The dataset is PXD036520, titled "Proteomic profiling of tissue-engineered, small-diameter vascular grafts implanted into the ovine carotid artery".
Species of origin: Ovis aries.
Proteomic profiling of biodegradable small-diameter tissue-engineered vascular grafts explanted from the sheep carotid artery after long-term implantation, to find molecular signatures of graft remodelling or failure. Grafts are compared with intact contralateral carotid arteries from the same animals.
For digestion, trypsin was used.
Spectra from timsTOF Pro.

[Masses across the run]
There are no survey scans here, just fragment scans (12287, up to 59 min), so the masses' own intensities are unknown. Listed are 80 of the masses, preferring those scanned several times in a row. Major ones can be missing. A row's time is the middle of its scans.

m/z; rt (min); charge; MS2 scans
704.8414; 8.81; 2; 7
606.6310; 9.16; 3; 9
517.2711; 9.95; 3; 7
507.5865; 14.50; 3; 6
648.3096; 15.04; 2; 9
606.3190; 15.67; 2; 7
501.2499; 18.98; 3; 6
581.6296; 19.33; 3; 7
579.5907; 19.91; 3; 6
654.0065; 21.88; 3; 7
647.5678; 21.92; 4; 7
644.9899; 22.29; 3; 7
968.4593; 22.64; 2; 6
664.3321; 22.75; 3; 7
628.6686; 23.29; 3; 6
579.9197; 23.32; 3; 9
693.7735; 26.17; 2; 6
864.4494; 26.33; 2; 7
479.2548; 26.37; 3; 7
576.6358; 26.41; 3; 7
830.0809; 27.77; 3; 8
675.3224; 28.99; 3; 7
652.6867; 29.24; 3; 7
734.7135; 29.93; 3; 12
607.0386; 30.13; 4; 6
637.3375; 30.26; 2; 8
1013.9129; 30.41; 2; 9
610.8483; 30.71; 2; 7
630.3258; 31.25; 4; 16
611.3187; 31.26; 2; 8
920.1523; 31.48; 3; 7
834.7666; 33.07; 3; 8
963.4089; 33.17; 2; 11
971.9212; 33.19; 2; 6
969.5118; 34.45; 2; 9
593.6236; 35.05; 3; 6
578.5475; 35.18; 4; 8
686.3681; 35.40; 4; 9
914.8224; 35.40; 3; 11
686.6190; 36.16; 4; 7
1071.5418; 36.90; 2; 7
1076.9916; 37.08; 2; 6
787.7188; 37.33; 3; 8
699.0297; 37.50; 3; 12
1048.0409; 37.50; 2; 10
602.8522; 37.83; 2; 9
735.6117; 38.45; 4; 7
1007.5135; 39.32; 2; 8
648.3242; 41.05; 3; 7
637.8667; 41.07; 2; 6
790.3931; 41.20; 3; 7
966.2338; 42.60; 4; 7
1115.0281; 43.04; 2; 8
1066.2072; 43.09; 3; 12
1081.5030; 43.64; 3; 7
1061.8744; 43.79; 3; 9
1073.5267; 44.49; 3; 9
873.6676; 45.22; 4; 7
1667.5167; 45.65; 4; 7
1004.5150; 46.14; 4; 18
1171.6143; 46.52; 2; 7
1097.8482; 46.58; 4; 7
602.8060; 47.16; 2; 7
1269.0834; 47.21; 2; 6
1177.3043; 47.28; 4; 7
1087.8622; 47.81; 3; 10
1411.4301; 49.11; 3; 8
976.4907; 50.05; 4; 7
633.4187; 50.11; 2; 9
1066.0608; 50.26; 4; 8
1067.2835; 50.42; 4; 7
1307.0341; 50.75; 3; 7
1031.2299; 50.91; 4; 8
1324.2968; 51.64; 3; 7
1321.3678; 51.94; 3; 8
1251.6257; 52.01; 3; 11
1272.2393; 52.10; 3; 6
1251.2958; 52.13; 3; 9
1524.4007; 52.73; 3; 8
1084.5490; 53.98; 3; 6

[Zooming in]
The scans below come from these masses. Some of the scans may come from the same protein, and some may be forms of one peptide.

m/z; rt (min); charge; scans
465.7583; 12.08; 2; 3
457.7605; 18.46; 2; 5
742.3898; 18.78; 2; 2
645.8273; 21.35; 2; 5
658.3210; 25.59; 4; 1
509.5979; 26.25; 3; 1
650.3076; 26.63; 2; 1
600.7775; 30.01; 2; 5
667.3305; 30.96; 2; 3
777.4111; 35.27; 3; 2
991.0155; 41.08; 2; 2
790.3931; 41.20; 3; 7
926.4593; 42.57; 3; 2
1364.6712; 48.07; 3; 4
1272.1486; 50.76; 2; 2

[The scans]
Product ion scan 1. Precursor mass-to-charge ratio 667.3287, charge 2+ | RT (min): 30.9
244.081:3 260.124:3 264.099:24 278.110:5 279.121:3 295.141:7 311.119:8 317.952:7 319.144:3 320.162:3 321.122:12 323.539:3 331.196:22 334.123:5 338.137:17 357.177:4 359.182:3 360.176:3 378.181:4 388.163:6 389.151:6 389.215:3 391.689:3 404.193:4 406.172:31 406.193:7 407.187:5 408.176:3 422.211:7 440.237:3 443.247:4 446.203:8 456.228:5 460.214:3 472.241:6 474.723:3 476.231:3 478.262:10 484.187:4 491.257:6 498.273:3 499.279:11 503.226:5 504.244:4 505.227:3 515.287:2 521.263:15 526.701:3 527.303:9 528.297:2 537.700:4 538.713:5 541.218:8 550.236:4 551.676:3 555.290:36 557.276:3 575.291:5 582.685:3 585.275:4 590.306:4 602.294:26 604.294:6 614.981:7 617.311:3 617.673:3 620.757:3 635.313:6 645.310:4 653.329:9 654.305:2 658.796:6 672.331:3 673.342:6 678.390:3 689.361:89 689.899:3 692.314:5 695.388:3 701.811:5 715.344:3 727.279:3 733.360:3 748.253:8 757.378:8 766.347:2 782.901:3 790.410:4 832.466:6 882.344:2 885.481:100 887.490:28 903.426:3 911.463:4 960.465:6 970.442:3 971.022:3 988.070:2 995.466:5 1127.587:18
Peptide: [+43.0058]-YGGQPVPNFPSK [85%]; alternatively something unlisted [15%]
Fragment matches:
mz,ion
264.099,b2
321.122,b3
331.196,y3
443.247,y8++
446.203,internal-NFPS
456.228,internal-PNFP
478.262,y4
498.273,y9-H2O++
555.290,y11-H2O++
575.291,y5-NH3
645.310,b6
672.331,y6-NH3
689.361,y6
885.481,y8
1127.587,y11

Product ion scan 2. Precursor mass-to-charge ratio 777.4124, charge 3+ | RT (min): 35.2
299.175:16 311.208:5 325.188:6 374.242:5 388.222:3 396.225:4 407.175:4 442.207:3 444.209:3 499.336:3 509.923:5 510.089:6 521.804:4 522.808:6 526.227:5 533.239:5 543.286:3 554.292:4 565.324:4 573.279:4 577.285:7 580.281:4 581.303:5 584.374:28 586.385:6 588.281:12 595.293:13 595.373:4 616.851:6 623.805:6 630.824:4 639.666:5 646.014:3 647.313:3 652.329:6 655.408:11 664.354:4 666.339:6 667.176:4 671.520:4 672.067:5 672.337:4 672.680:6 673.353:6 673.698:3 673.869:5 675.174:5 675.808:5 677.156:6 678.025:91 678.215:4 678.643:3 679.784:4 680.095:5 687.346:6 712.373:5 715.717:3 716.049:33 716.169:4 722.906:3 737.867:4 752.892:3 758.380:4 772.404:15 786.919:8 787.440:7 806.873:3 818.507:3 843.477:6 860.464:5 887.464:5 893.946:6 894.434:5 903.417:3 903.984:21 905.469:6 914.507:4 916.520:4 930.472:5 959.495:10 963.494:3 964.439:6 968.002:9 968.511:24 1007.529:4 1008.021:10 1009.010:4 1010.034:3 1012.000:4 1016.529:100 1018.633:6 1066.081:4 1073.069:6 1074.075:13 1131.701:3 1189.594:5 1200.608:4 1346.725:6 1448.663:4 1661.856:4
Peptide: ANLPQSFQVDTSKAGMAPLQVK [99%]
Fragment matches:
mz,ion
299.175,b3
325.188,internal-NLP
374.242,y3
396.225,b4
444.209,internal-QVDT
521.804,y10++
565.324,y11++
584.374,y5
588.281,internal-PQSFQ
655.408,y6
664.354,y13-H2O++
673.353,y13++
678.025,y19+++
687.346,internal-PQSFQV
715.717,y20+++
722.906,y14++
758.380,b7
786.919,y15++
843.477,y8
860.464,y16++
903.984,y17++
914.507,y9
959.495,y18-NH3++
968.002,y18++
1007.529,y19-H2O++
1008.021,y19-NH3++
1016.529,y19++
1073.069,y20++

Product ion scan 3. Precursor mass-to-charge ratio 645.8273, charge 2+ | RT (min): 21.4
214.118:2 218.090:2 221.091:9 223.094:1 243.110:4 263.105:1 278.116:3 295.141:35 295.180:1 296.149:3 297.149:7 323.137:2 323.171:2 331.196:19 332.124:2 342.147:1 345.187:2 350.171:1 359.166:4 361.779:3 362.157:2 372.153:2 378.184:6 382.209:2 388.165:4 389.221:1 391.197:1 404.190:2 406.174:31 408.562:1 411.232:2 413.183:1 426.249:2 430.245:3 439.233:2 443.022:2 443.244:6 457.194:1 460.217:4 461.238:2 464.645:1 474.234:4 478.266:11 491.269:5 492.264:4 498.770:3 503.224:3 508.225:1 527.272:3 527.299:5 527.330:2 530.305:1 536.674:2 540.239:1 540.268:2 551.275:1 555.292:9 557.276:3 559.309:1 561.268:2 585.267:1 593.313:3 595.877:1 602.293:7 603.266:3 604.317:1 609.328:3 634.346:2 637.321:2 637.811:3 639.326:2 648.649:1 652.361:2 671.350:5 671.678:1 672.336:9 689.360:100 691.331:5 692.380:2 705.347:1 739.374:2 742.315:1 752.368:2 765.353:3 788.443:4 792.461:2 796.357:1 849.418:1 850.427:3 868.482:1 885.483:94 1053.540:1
Against scan 1, this peptide measures about 43.00 Da lighter. The peaks in common include that scan's y3, y4, y6, y8 and y8++. Shifted by that mass: that scan's b2 to 221.091, b3 to 278.116, b6 to 602.293.
Peptide: YGGQPVPNFPSK [99%]
Fragment matches:
mz,ion
221.091,b2
243.110,internal-GGQ
278.116,b3
331.196,y3
345.187,y6++
382.209,internal-GQPV
388.165,b4-H2O
406.174,b4
443.244,y8++
461.238,y4-NH3
478.266,y4
498.770,y9-NH3++
503.224,b5
527.272,y10-NH3++
555.292,y11-H2O++
585.267,b6-NH3
602.293,b6
637.321,precursor-NH3++
671.350,y6-H2O
672.336,y6-NH3
689.360,y6
788.443,y7
796.357,b8-NH3
885.483,y8
1053.540,y10-NH3

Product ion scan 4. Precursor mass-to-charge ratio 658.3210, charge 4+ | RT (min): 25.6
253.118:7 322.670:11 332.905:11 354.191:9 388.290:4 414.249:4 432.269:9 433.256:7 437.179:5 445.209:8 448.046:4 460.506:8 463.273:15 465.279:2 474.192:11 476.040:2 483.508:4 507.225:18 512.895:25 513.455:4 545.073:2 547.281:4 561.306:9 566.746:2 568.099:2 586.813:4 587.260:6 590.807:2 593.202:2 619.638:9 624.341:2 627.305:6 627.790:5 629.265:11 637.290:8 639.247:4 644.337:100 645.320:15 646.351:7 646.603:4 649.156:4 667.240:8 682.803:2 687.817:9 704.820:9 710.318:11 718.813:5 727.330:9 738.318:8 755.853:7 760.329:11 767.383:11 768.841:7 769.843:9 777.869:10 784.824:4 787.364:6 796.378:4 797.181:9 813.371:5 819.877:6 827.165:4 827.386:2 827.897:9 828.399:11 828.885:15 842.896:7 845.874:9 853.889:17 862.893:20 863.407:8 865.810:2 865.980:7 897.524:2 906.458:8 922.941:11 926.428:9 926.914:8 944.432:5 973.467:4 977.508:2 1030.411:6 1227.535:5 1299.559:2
Peptide: none found

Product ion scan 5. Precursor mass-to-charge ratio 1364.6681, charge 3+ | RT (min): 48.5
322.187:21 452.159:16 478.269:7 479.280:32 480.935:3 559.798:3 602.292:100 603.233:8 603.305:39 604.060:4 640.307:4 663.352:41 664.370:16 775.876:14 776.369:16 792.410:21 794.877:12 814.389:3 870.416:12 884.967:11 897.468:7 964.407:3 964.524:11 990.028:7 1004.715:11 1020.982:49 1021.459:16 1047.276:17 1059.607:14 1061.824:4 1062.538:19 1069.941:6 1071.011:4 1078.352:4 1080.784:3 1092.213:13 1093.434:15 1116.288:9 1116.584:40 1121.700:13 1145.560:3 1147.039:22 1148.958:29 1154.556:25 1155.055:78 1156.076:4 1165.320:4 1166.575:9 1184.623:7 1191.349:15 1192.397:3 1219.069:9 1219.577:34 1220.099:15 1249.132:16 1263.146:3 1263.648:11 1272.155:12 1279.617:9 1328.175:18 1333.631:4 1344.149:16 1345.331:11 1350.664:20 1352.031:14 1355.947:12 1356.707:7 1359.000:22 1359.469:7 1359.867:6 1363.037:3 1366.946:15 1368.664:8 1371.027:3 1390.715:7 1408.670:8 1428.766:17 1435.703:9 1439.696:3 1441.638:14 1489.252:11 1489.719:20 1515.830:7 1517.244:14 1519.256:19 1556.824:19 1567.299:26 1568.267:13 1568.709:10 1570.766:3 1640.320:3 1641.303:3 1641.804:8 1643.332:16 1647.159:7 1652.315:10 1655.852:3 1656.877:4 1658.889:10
Peptide: [+43.0058]-YGGQPVPNFPSKLQVEPAVDTSGIQC[+57.0215]YGPGIEGQGVFR [35%]; alternatively something unlisted [65%]
Fragment matches:
mz,ion
322.187,y2
478.269,y4
663.352,y6
792.410,y7
1020.982,y19++
1116.584,y11
1145.560,y22-H2O++
1154.556,y22++
1219.069,y23++
1263.146,b24++
1359.000,precursor-NH3+++
1439.696,y13
1517.244,b28++
1641.804,b31-H2O++
1655.852,b15

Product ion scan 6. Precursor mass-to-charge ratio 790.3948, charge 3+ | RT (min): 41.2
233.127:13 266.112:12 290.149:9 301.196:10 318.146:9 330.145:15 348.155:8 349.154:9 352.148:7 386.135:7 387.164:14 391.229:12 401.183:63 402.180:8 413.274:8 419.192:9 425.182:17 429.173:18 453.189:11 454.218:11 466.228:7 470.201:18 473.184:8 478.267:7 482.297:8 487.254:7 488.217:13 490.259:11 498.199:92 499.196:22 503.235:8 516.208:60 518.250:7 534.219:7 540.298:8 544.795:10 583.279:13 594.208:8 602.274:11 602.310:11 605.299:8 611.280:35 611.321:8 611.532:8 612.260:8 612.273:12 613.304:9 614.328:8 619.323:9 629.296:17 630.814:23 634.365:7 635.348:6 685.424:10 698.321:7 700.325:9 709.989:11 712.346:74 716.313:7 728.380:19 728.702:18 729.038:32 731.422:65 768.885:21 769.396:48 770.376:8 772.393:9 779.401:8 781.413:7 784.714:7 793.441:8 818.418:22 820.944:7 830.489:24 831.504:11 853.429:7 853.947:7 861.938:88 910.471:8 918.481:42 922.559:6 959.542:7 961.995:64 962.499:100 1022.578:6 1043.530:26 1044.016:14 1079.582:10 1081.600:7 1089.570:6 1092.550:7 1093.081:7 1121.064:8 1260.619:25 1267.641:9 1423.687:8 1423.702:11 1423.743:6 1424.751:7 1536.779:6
Peptide: EGPYSISVLYGDEEVPRSPFK [99%]
Fragment matches:
mz,ion
266.112,b3-H2O
318.146,internal-GPY
330.145,internal-PYS-H2O
348.155,internal-PYS
391.229,y3
413.274,internal-ISVL
429.173,b4-H2O
473.184,internal-DEEV
478.267,y4
516.208,b5-H2O
534.219,b5
544.795,y9++
602.310,y10++
629.296,b6-H2O
630.814,y11++
634.365,y5
712.346,y12++
731.422,y6
768.885,y13++
784.714,precursor-NH3+++
818.418,y14++
830.489,y7
853.429,y15-NH3++
861.938,y15++
918.481,y16++
959.542,y8
961.995,y17++
962.499,y17++ isotope
1043.530,y18++
1260.619,y11
1423.687,y12
1536.779,y13

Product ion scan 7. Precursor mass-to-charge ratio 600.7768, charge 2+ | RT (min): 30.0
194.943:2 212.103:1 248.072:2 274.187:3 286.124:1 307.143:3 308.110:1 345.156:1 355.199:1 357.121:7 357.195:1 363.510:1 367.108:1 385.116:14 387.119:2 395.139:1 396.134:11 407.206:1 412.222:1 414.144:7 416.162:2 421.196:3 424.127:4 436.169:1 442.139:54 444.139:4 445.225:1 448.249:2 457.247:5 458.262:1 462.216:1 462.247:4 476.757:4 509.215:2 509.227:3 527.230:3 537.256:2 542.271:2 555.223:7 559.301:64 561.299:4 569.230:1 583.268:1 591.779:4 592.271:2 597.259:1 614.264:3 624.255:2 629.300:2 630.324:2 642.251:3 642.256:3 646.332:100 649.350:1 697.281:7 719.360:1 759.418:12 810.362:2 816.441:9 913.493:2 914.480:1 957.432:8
Peptide: C[+39.9949]SGPGLSPGMVR [70%]; alternatively something unlisted [30%]
Fragment matches:
mz,ion
212.103,internal-GPG
274.187,y2
286.124,internal-PGM
355.199,internal-PGLS
357.121,a4
367.108,b4-H2O
385.116,b4
414.144,a5
424.127,b5-H2O
442.139,b5
445.225,y4-NH3
448.249,y9-H2O++
457.247,y9++
462.247,y4
476.757,y10-H2O++
527.230,a6
542.271,y5-NH3
555.223,b6
559.301,y5
591.779,precursor-H2O++
592.271,precursor-NH3++
614.264,a7
629.300,y6-NH3
642.256,b7
646.332,y6
759.418,y7
816.441,y8
913.493,y9

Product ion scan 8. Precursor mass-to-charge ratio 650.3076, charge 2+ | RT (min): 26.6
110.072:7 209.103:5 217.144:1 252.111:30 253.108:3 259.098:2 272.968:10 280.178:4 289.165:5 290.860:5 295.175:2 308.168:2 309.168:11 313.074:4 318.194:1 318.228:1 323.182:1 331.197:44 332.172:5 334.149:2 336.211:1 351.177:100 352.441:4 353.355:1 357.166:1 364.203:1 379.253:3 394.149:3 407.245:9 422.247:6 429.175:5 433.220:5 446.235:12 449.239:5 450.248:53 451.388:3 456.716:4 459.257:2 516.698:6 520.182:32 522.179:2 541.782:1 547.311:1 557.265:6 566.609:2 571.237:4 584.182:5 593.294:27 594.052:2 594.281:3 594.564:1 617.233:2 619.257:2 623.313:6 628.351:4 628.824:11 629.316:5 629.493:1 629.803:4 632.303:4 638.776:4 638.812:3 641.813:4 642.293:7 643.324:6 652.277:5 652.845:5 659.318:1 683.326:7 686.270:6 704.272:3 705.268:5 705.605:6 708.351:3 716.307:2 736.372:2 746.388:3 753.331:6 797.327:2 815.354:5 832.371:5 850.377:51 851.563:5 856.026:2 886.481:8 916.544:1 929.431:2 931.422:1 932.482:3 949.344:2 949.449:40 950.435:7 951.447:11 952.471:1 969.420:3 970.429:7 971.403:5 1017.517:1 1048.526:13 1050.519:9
Peptide: [+43.0058]-AHVVPC[+57.0215]FDPSK [90%]
Fragment matches:
mz,ion
110.072,immonium H
252.111,b2
323.182,a3
331.197,y3
351.177,b3
450.248,b4
593.294,y5
704.272,internal-PC[+57.0215]FDPS
753.331,y6
832.371,y7-H2O
850.377,y7
931.422,y8-H2O
949.449,y8
969.420,b8
1048.526,y9

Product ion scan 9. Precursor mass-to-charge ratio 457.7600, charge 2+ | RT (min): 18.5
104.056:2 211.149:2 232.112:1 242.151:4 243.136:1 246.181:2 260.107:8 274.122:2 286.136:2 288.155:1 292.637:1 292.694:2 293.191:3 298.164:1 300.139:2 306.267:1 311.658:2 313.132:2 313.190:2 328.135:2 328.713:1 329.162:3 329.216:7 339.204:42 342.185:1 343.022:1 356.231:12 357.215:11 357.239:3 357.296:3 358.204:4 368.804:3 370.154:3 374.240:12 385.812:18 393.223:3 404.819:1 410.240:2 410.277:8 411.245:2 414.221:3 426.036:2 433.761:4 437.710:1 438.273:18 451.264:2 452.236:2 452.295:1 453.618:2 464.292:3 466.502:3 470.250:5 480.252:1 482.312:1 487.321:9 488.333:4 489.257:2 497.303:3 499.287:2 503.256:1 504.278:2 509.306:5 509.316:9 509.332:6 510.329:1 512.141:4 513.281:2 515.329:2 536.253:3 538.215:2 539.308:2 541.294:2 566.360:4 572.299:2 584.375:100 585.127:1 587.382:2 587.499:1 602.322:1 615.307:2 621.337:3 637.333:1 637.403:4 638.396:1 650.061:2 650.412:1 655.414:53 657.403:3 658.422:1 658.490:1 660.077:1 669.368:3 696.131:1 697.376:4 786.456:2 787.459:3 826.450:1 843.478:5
Compared with scan 2, the neutral mass is about 1415.71 Da lighter. Shared peaks include scan 2's y3, y5, y6 and y8.
Peptide: AGMAPLQVK [99%]
Fragment matches:
mz,ion
232.112,a3
242.151,internal-LQ
246.181,y2
260.107,b3
292.694,y5++
300.139,internal-MAP
313.132,b4-H2O
339.204,internal-PLQ
356.231,y3-H2O
357.215,y3-NH3
374.240,y3
410.240,internal-APLQ
438.273,internal-PLQV
487.321,y4
584.375,y5
638.396,y6-NH3
655.414,y6
786.456,y7
826.450,y8-NH3
843.478,y8

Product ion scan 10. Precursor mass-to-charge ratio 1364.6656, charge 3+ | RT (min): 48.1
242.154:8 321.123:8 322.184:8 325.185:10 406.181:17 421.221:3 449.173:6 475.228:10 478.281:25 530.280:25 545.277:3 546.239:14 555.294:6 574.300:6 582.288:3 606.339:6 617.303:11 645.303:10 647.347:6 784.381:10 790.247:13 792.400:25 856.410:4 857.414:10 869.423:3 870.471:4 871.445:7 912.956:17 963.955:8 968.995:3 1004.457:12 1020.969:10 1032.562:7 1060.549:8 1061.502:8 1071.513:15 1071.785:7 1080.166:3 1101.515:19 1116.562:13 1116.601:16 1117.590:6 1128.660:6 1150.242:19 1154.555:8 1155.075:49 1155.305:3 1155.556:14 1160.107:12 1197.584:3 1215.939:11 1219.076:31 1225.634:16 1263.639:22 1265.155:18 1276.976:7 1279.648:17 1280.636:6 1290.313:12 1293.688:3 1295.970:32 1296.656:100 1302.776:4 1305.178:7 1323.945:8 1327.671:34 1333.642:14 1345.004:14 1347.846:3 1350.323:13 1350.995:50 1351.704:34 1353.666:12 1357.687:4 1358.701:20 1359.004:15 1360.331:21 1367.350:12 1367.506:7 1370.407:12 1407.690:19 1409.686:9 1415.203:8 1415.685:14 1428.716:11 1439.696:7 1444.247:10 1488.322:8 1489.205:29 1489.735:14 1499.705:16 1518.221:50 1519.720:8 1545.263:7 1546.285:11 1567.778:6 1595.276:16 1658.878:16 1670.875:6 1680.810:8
Peptide: [+43.0058]-YGGQPVPNFPSKLQVEPAVDTSGIQC[+57.0215]YGPGIEGQGVFR [90%]
Fragment matches:
mz,ion
321.123,b3
322.184,y2
325.185,internal-QPV
449.173,b4
478.281,y4
530.280,y10++
546.239,b5
555.294,internal-PVPNF
582.288,internal-PGIEGQ
606.339,y5
617.303,a6
645.303,b6
784.381,y14++
792.400,y7
856.410,b8
869.423,y16++
912.956,y17++
1020.969,y19++
1061.502,y20-H2O++
1116.562,y11
1154.555,y22++
1197.584,b23-H2O++
1219.076,y23++
1276.976,y36+++
1279.648,y12
1359.004,precursor-NH3+++
1428.716,b13
1439.696,y13
1444.247,y27-H2O++
1545.263,y29++
1680.810,y15

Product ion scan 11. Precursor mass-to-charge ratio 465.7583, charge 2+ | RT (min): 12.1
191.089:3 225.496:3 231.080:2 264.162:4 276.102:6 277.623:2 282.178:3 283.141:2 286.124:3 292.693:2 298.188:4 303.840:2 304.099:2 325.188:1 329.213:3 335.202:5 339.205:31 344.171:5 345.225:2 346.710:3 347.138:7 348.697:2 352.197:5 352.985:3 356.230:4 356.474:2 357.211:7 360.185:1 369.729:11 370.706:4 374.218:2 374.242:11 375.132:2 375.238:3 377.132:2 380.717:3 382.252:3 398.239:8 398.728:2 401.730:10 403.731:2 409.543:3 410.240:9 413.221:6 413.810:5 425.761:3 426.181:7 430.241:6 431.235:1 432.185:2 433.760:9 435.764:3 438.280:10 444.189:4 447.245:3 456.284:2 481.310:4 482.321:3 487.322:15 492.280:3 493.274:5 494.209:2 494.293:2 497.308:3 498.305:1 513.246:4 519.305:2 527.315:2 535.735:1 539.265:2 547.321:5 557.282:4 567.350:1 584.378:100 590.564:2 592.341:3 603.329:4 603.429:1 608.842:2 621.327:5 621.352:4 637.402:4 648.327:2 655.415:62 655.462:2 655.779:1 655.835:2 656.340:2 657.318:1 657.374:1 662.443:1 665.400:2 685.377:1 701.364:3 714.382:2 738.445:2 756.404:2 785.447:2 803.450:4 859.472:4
Compared with scan 9, the neutral mass is about 16.00 Da heavier. Shared peaks include scan 9's y3, y4, y5, y5++ and y6. Shifted by that mass: scan 9's b3 to 276.102, y8 to 859.472.
Peptide: AGM[+15.9949]APLQVK [99%]
Fragment matches:
mz,ion
276.102,b3
283.141,b4-CH4SO
292.693,y5++
339.205,internal-PLQ
347.138,b4
356.230,y3-H2O
357.211,y3-NH3
369.729,y7-CH4SO++
374.242,y3
398.239,y8-CH4SO++
401.730,y7++
410.240,internal-APLQ
426.181,b5-H2O
430.241,y8++
433.760,precursor-CH4SO++
444.189,b5
487.322,y4
493.274,b6-CH4SO
539.265,b6-H2O
557.282,b6
567.350,y5-NH3
584.378,y5
655.415,y6
859.472,y8

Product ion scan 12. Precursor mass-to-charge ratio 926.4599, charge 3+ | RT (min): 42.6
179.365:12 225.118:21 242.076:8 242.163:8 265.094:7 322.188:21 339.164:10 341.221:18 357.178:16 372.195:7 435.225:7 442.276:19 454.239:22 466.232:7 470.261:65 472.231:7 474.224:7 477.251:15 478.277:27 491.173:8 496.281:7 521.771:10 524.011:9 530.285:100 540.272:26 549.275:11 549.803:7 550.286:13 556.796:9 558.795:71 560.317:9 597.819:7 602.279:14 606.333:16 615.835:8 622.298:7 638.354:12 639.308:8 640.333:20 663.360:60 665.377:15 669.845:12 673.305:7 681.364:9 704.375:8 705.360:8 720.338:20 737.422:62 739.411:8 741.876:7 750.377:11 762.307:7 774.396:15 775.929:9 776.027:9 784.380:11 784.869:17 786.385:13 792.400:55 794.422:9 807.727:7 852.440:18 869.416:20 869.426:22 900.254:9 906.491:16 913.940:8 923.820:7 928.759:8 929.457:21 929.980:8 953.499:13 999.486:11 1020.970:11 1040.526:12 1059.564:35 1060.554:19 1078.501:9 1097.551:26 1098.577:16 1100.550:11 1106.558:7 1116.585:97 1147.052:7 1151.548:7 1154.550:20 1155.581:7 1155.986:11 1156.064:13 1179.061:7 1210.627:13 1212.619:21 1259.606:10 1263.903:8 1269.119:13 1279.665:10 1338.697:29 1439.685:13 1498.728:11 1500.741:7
Against scan 10, the neutral mass is about 1314.62 Da lighter. The peaks in common include that scan's y10++, y11, y12, y13, y14++, y16++, y19++ and y22++.
Peptide: LQVEPAVDTSGIQC[+57.0215]YGPGIEGQGVFR [99%]
Fragment matches:
mz,ion
322.188,y2
341.221,b3
357.178,internal-QVE
470.261,b4
478.277,y4
521.771,y10-NH3++
530.285,y10++
550.286,b5-NH3
558.795,y11++
606.333,y5
638.354,b6
640.333,y12++
663.360,y6
720.338,y13++
737.422,b7
774.396,y7-H2O
784.380,y14++
792.400,y7
852.440,b8
869.426,y16++
953.499,b9
1020.970,y19++
1040.526,b10
1059.564,y10
1097.551,b11
1098.577,y11-H2O
1116.585,y11
1154.550,y22++
1210.627,b12
1259.606,y24-H2O++
1279.665,y12
1338.697,b13
1439.685,y13
1498.728,b14

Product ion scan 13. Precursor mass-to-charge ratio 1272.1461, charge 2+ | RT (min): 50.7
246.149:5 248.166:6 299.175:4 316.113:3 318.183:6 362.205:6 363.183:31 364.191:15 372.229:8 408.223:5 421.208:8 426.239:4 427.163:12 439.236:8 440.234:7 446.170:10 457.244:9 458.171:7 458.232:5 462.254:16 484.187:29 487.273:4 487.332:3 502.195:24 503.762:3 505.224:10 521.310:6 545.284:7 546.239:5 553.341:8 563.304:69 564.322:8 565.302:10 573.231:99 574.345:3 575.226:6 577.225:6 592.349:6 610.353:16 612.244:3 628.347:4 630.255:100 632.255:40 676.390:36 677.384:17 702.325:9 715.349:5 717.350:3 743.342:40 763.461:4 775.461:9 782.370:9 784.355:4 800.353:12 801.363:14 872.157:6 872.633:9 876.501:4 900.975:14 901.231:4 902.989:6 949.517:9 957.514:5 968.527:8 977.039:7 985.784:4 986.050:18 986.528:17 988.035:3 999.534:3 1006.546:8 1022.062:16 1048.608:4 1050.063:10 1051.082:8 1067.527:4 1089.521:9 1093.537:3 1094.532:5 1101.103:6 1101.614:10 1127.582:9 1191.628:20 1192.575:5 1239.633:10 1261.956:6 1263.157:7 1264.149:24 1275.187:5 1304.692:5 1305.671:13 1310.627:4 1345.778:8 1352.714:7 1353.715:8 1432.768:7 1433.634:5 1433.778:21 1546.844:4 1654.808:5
Peptide: C[+39.9949]TVTGAGIGPTIQIGEETVITVDTK [70%]; alternatively something unlisted [30%]
Fragment matches:
mz,ion
316.113,internal-GEE
363.183,y3
427.163,b4-H2O
462.254,y4
484.187,b5-H2O
502.195,b5
545.284,y5-H2O
563.304,y5
573.231,b6
610.353,internal-PTIQIG
612.244,b7-H2O
630.255,b7
676.390,y6
743.342,b8
775.461,y7
800.353,b9
876.501,y8
900.975,y17++
957.514,y18++
977.039,y19-H2O++
986.050,y19++
1050.063,y21++
1093.537,b12-H2O
1191.628,y11
1263.157,precursor-H2O++
1304.692,y12
1352.714,b14
1353.715,b14 isotope
1432.768,y13

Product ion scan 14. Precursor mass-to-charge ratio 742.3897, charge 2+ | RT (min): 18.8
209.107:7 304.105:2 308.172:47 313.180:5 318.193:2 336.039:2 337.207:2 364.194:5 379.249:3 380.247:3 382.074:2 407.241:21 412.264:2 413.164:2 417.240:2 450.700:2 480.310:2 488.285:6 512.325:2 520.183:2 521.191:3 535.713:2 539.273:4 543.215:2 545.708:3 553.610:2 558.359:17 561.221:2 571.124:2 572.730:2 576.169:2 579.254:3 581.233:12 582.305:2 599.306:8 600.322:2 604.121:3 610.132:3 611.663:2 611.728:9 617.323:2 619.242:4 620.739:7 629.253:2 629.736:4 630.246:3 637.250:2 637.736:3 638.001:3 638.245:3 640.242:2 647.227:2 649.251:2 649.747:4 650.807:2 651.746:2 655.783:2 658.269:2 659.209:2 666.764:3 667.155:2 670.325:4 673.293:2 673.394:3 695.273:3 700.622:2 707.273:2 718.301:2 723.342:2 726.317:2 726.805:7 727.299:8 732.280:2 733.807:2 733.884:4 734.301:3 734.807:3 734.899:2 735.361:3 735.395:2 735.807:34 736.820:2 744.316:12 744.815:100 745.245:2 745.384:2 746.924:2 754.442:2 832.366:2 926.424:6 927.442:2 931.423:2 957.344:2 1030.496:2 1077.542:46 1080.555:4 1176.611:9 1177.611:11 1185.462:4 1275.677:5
Peptide: AHVVPC[+57.0215]FDPSKVK [90%]
Fragment matches:
mz,ion
209.107,b2
308.172,b3
379.249,a4
407.241,b4
539.273,y9++
558.359,y5
673.394,y6
733.884,precursor-NH3++
926.424,b8
1077.542,y9
1176.611,y10
1177.611,y10 isotope
1275.677,y11

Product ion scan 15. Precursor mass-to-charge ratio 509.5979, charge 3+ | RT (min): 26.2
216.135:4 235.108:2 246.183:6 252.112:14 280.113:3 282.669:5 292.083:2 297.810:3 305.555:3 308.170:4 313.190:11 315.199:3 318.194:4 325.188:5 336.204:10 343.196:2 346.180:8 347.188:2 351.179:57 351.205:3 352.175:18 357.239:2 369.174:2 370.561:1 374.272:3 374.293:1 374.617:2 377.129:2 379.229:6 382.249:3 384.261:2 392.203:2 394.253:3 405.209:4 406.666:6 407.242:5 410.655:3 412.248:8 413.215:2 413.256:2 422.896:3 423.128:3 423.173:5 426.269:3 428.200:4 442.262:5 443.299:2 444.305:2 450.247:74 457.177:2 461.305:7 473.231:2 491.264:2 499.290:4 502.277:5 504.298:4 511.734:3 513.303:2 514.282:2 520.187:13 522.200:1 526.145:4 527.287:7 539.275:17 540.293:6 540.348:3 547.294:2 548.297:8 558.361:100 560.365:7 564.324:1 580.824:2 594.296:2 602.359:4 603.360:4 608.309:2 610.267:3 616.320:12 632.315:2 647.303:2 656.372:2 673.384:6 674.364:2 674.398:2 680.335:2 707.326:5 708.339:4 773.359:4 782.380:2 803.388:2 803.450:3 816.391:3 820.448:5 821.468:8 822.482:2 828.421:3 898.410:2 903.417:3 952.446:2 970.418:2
Against scan 14, the neutral mass is about 43.01 Da heavier. The peaks in common include scan 14's y5, y6 and y9++. Moved by the same mass: that scan's b2 to 252.112, b3 to 351.179, b4 to 450.247.
Peptide: [+43.0058]-AHVVPC[+57.0215]FDPSKVK [90%]
Fragment matches:
mz,ion
216.135,internal-SK
246.183,y2
252.112,b2
336.204,internal-HVV
351.179,b3
374.272,y3
443.299,y4-H2O
450.247,b4
461.305,y4
520.187,internal-PC[+57.0215]FD
539.275,y9++
540.348,y5-H2O
547.294,b5
558.361,y5
656.372,y6-NH3
673.384,y6
707.326,b6
820.448,y7

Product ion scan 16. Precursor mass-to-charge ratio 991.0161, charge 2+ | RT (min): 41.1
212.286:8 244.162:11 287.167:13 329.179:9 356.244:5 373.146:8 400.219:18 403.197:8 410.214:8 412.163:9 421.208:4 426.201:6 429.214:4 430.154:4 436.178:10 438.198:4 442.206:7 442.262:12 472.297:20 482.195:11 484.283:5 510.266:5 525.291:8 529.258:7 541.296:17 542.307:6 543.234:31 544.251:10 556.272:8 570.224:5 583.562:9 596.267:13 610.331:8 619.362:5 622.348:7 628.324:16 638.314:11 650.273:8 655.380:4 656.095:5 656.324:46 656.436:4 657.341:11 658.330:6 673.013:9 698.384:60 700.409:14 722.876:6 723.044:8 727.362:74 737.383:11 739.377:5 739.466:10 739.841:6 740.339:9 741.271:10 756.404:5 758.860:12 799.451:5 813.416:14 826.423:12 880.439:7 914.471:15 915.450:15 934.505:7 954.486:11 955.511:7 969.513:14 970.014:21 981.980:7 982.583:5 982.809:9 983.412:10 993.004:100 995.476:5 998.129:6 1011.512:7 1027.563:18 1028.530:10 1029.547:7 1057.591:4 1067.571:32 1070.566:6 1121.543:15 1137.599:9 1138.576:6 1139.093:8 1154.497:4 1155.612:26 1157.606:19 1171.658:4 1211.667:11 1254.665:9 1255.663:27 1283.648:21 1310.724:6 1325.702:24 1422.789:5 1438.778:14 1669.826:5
Peptide: DAGEGLLAVQITDPEGK[+43.0058]PK [70%]; alternatively DAGEGLLAVQITDPEGKPK[+43.0058] [20%]; alternatively something unlisted [10%]
Fragment matches, taking the likeliest candidate:
mz,ion
244.162,y2
430.154,b5
442.262,internal-VQIT
472.297,y4
543.234,b6
638.314,b7-H2O
656.324,b7
698.384,y6
727.362,b8
813.416,y7
826.423,b9
914.471,y8
954.486,b10
1067.571,b11
1137.599,y10-H2O
1138.576,y10-NH3
1155.612,y10
1254.665,y11
1283.648,b13
1325.702,y12
1438.778,y13

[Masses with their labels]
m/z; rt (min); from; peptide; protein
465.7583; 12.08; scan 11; AGM[+15.9949]APLQVK; Calponin-homology (CH) domain-containing protein (A0A6P7DLX7)
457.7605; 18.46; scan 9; AGMAPLQVK; Calponin-homology (CH) domain-containing protein (A0A6P7DLX7)
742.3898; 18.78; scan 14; AHVVPC[+57.0215]FDPSKVK; Calponin-homology (CH) domain-containing protein (A0A6P7DLX7)
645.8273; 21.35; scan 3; YGGQPVPNFPSK; Calponin-homology (CH) domain-containing protein (A0A6P7DLX7)
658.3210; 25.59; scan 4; unknown; -
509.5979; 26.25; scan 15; [+43.0058]-AHVVPC[+57.0215]FDPSKVK; Calponin-homology (CH) domain-containing protein (A0A6P7DLX7)
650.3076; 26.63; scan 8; [+43.0058]-AHVVPC[+57.0215]FDPSK; Calponin-homology (CH) domain-containing protein (A0A6P7DLX7)
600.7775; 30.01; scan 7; C[+39.9949]SGPGLSPGMVR (uncertain); Calponin-homology (CH) domain-containing protein (A0A6P7DLX7), if the peptide is right
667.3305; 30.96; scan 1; [+43.0058]-YGGQPVPNFPSK; Calponin-homology (CH) domain-containing protein (A0A6P7DLX7)
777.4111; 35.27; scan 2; ANLPQSFQVDTSKAGMAPLQVK; Calponin-homology (CH) domain-containing protein (A0A6P7DLX7)
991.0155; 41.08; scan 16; DAGEGLLAVQITDPEGK[+43.0058]PK (site uncertain); Calponin-homology (CH) domain-containing protein (A0A6P7DLX7)
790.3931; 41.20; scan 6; EGPYSISVLYGDEEVPRSPFK; Calponin-homology (CH) domain-containing protein (A0A6P7DLX7)
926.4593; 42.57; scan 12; LQVEPAVDTSGIQC[+57.0215]YGPGIEGQGVFR; Calponin-homology (CH) domain-containing protein (A0A6P7DLX7)
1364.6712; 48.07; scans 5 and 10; [+43.0058]-YGGQPVPNFPSKLQVEPAVDTSGIQC[+57.0215]YGPGIEGQGVFR; Calponin-homology (CH) domain-containing protein (A0A6P7DLX7)
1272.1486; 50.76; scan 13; C[+39.9949]TVTGAGIGPTIQIGEETVITVDTK (uncertain); Calponin-homology (CH) domain-containing protein (A0A6P7DLX7), if the peptide is right

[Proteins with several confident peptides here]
- Scans 1, 2, 3, 6, 8, 9, 10, 11, 12, 14, 15 and 16: 9 peptides of Calponin-homology (CH) domain-containing protein (JEQ12_020190, A0A6P7DLX7). These scans cover residues 1152-1164, 1235-1272, 1465-1486, 1516-1536 and 1574-1592 of its 2639 residues. Scans 5, 7 and 13 may belong here too.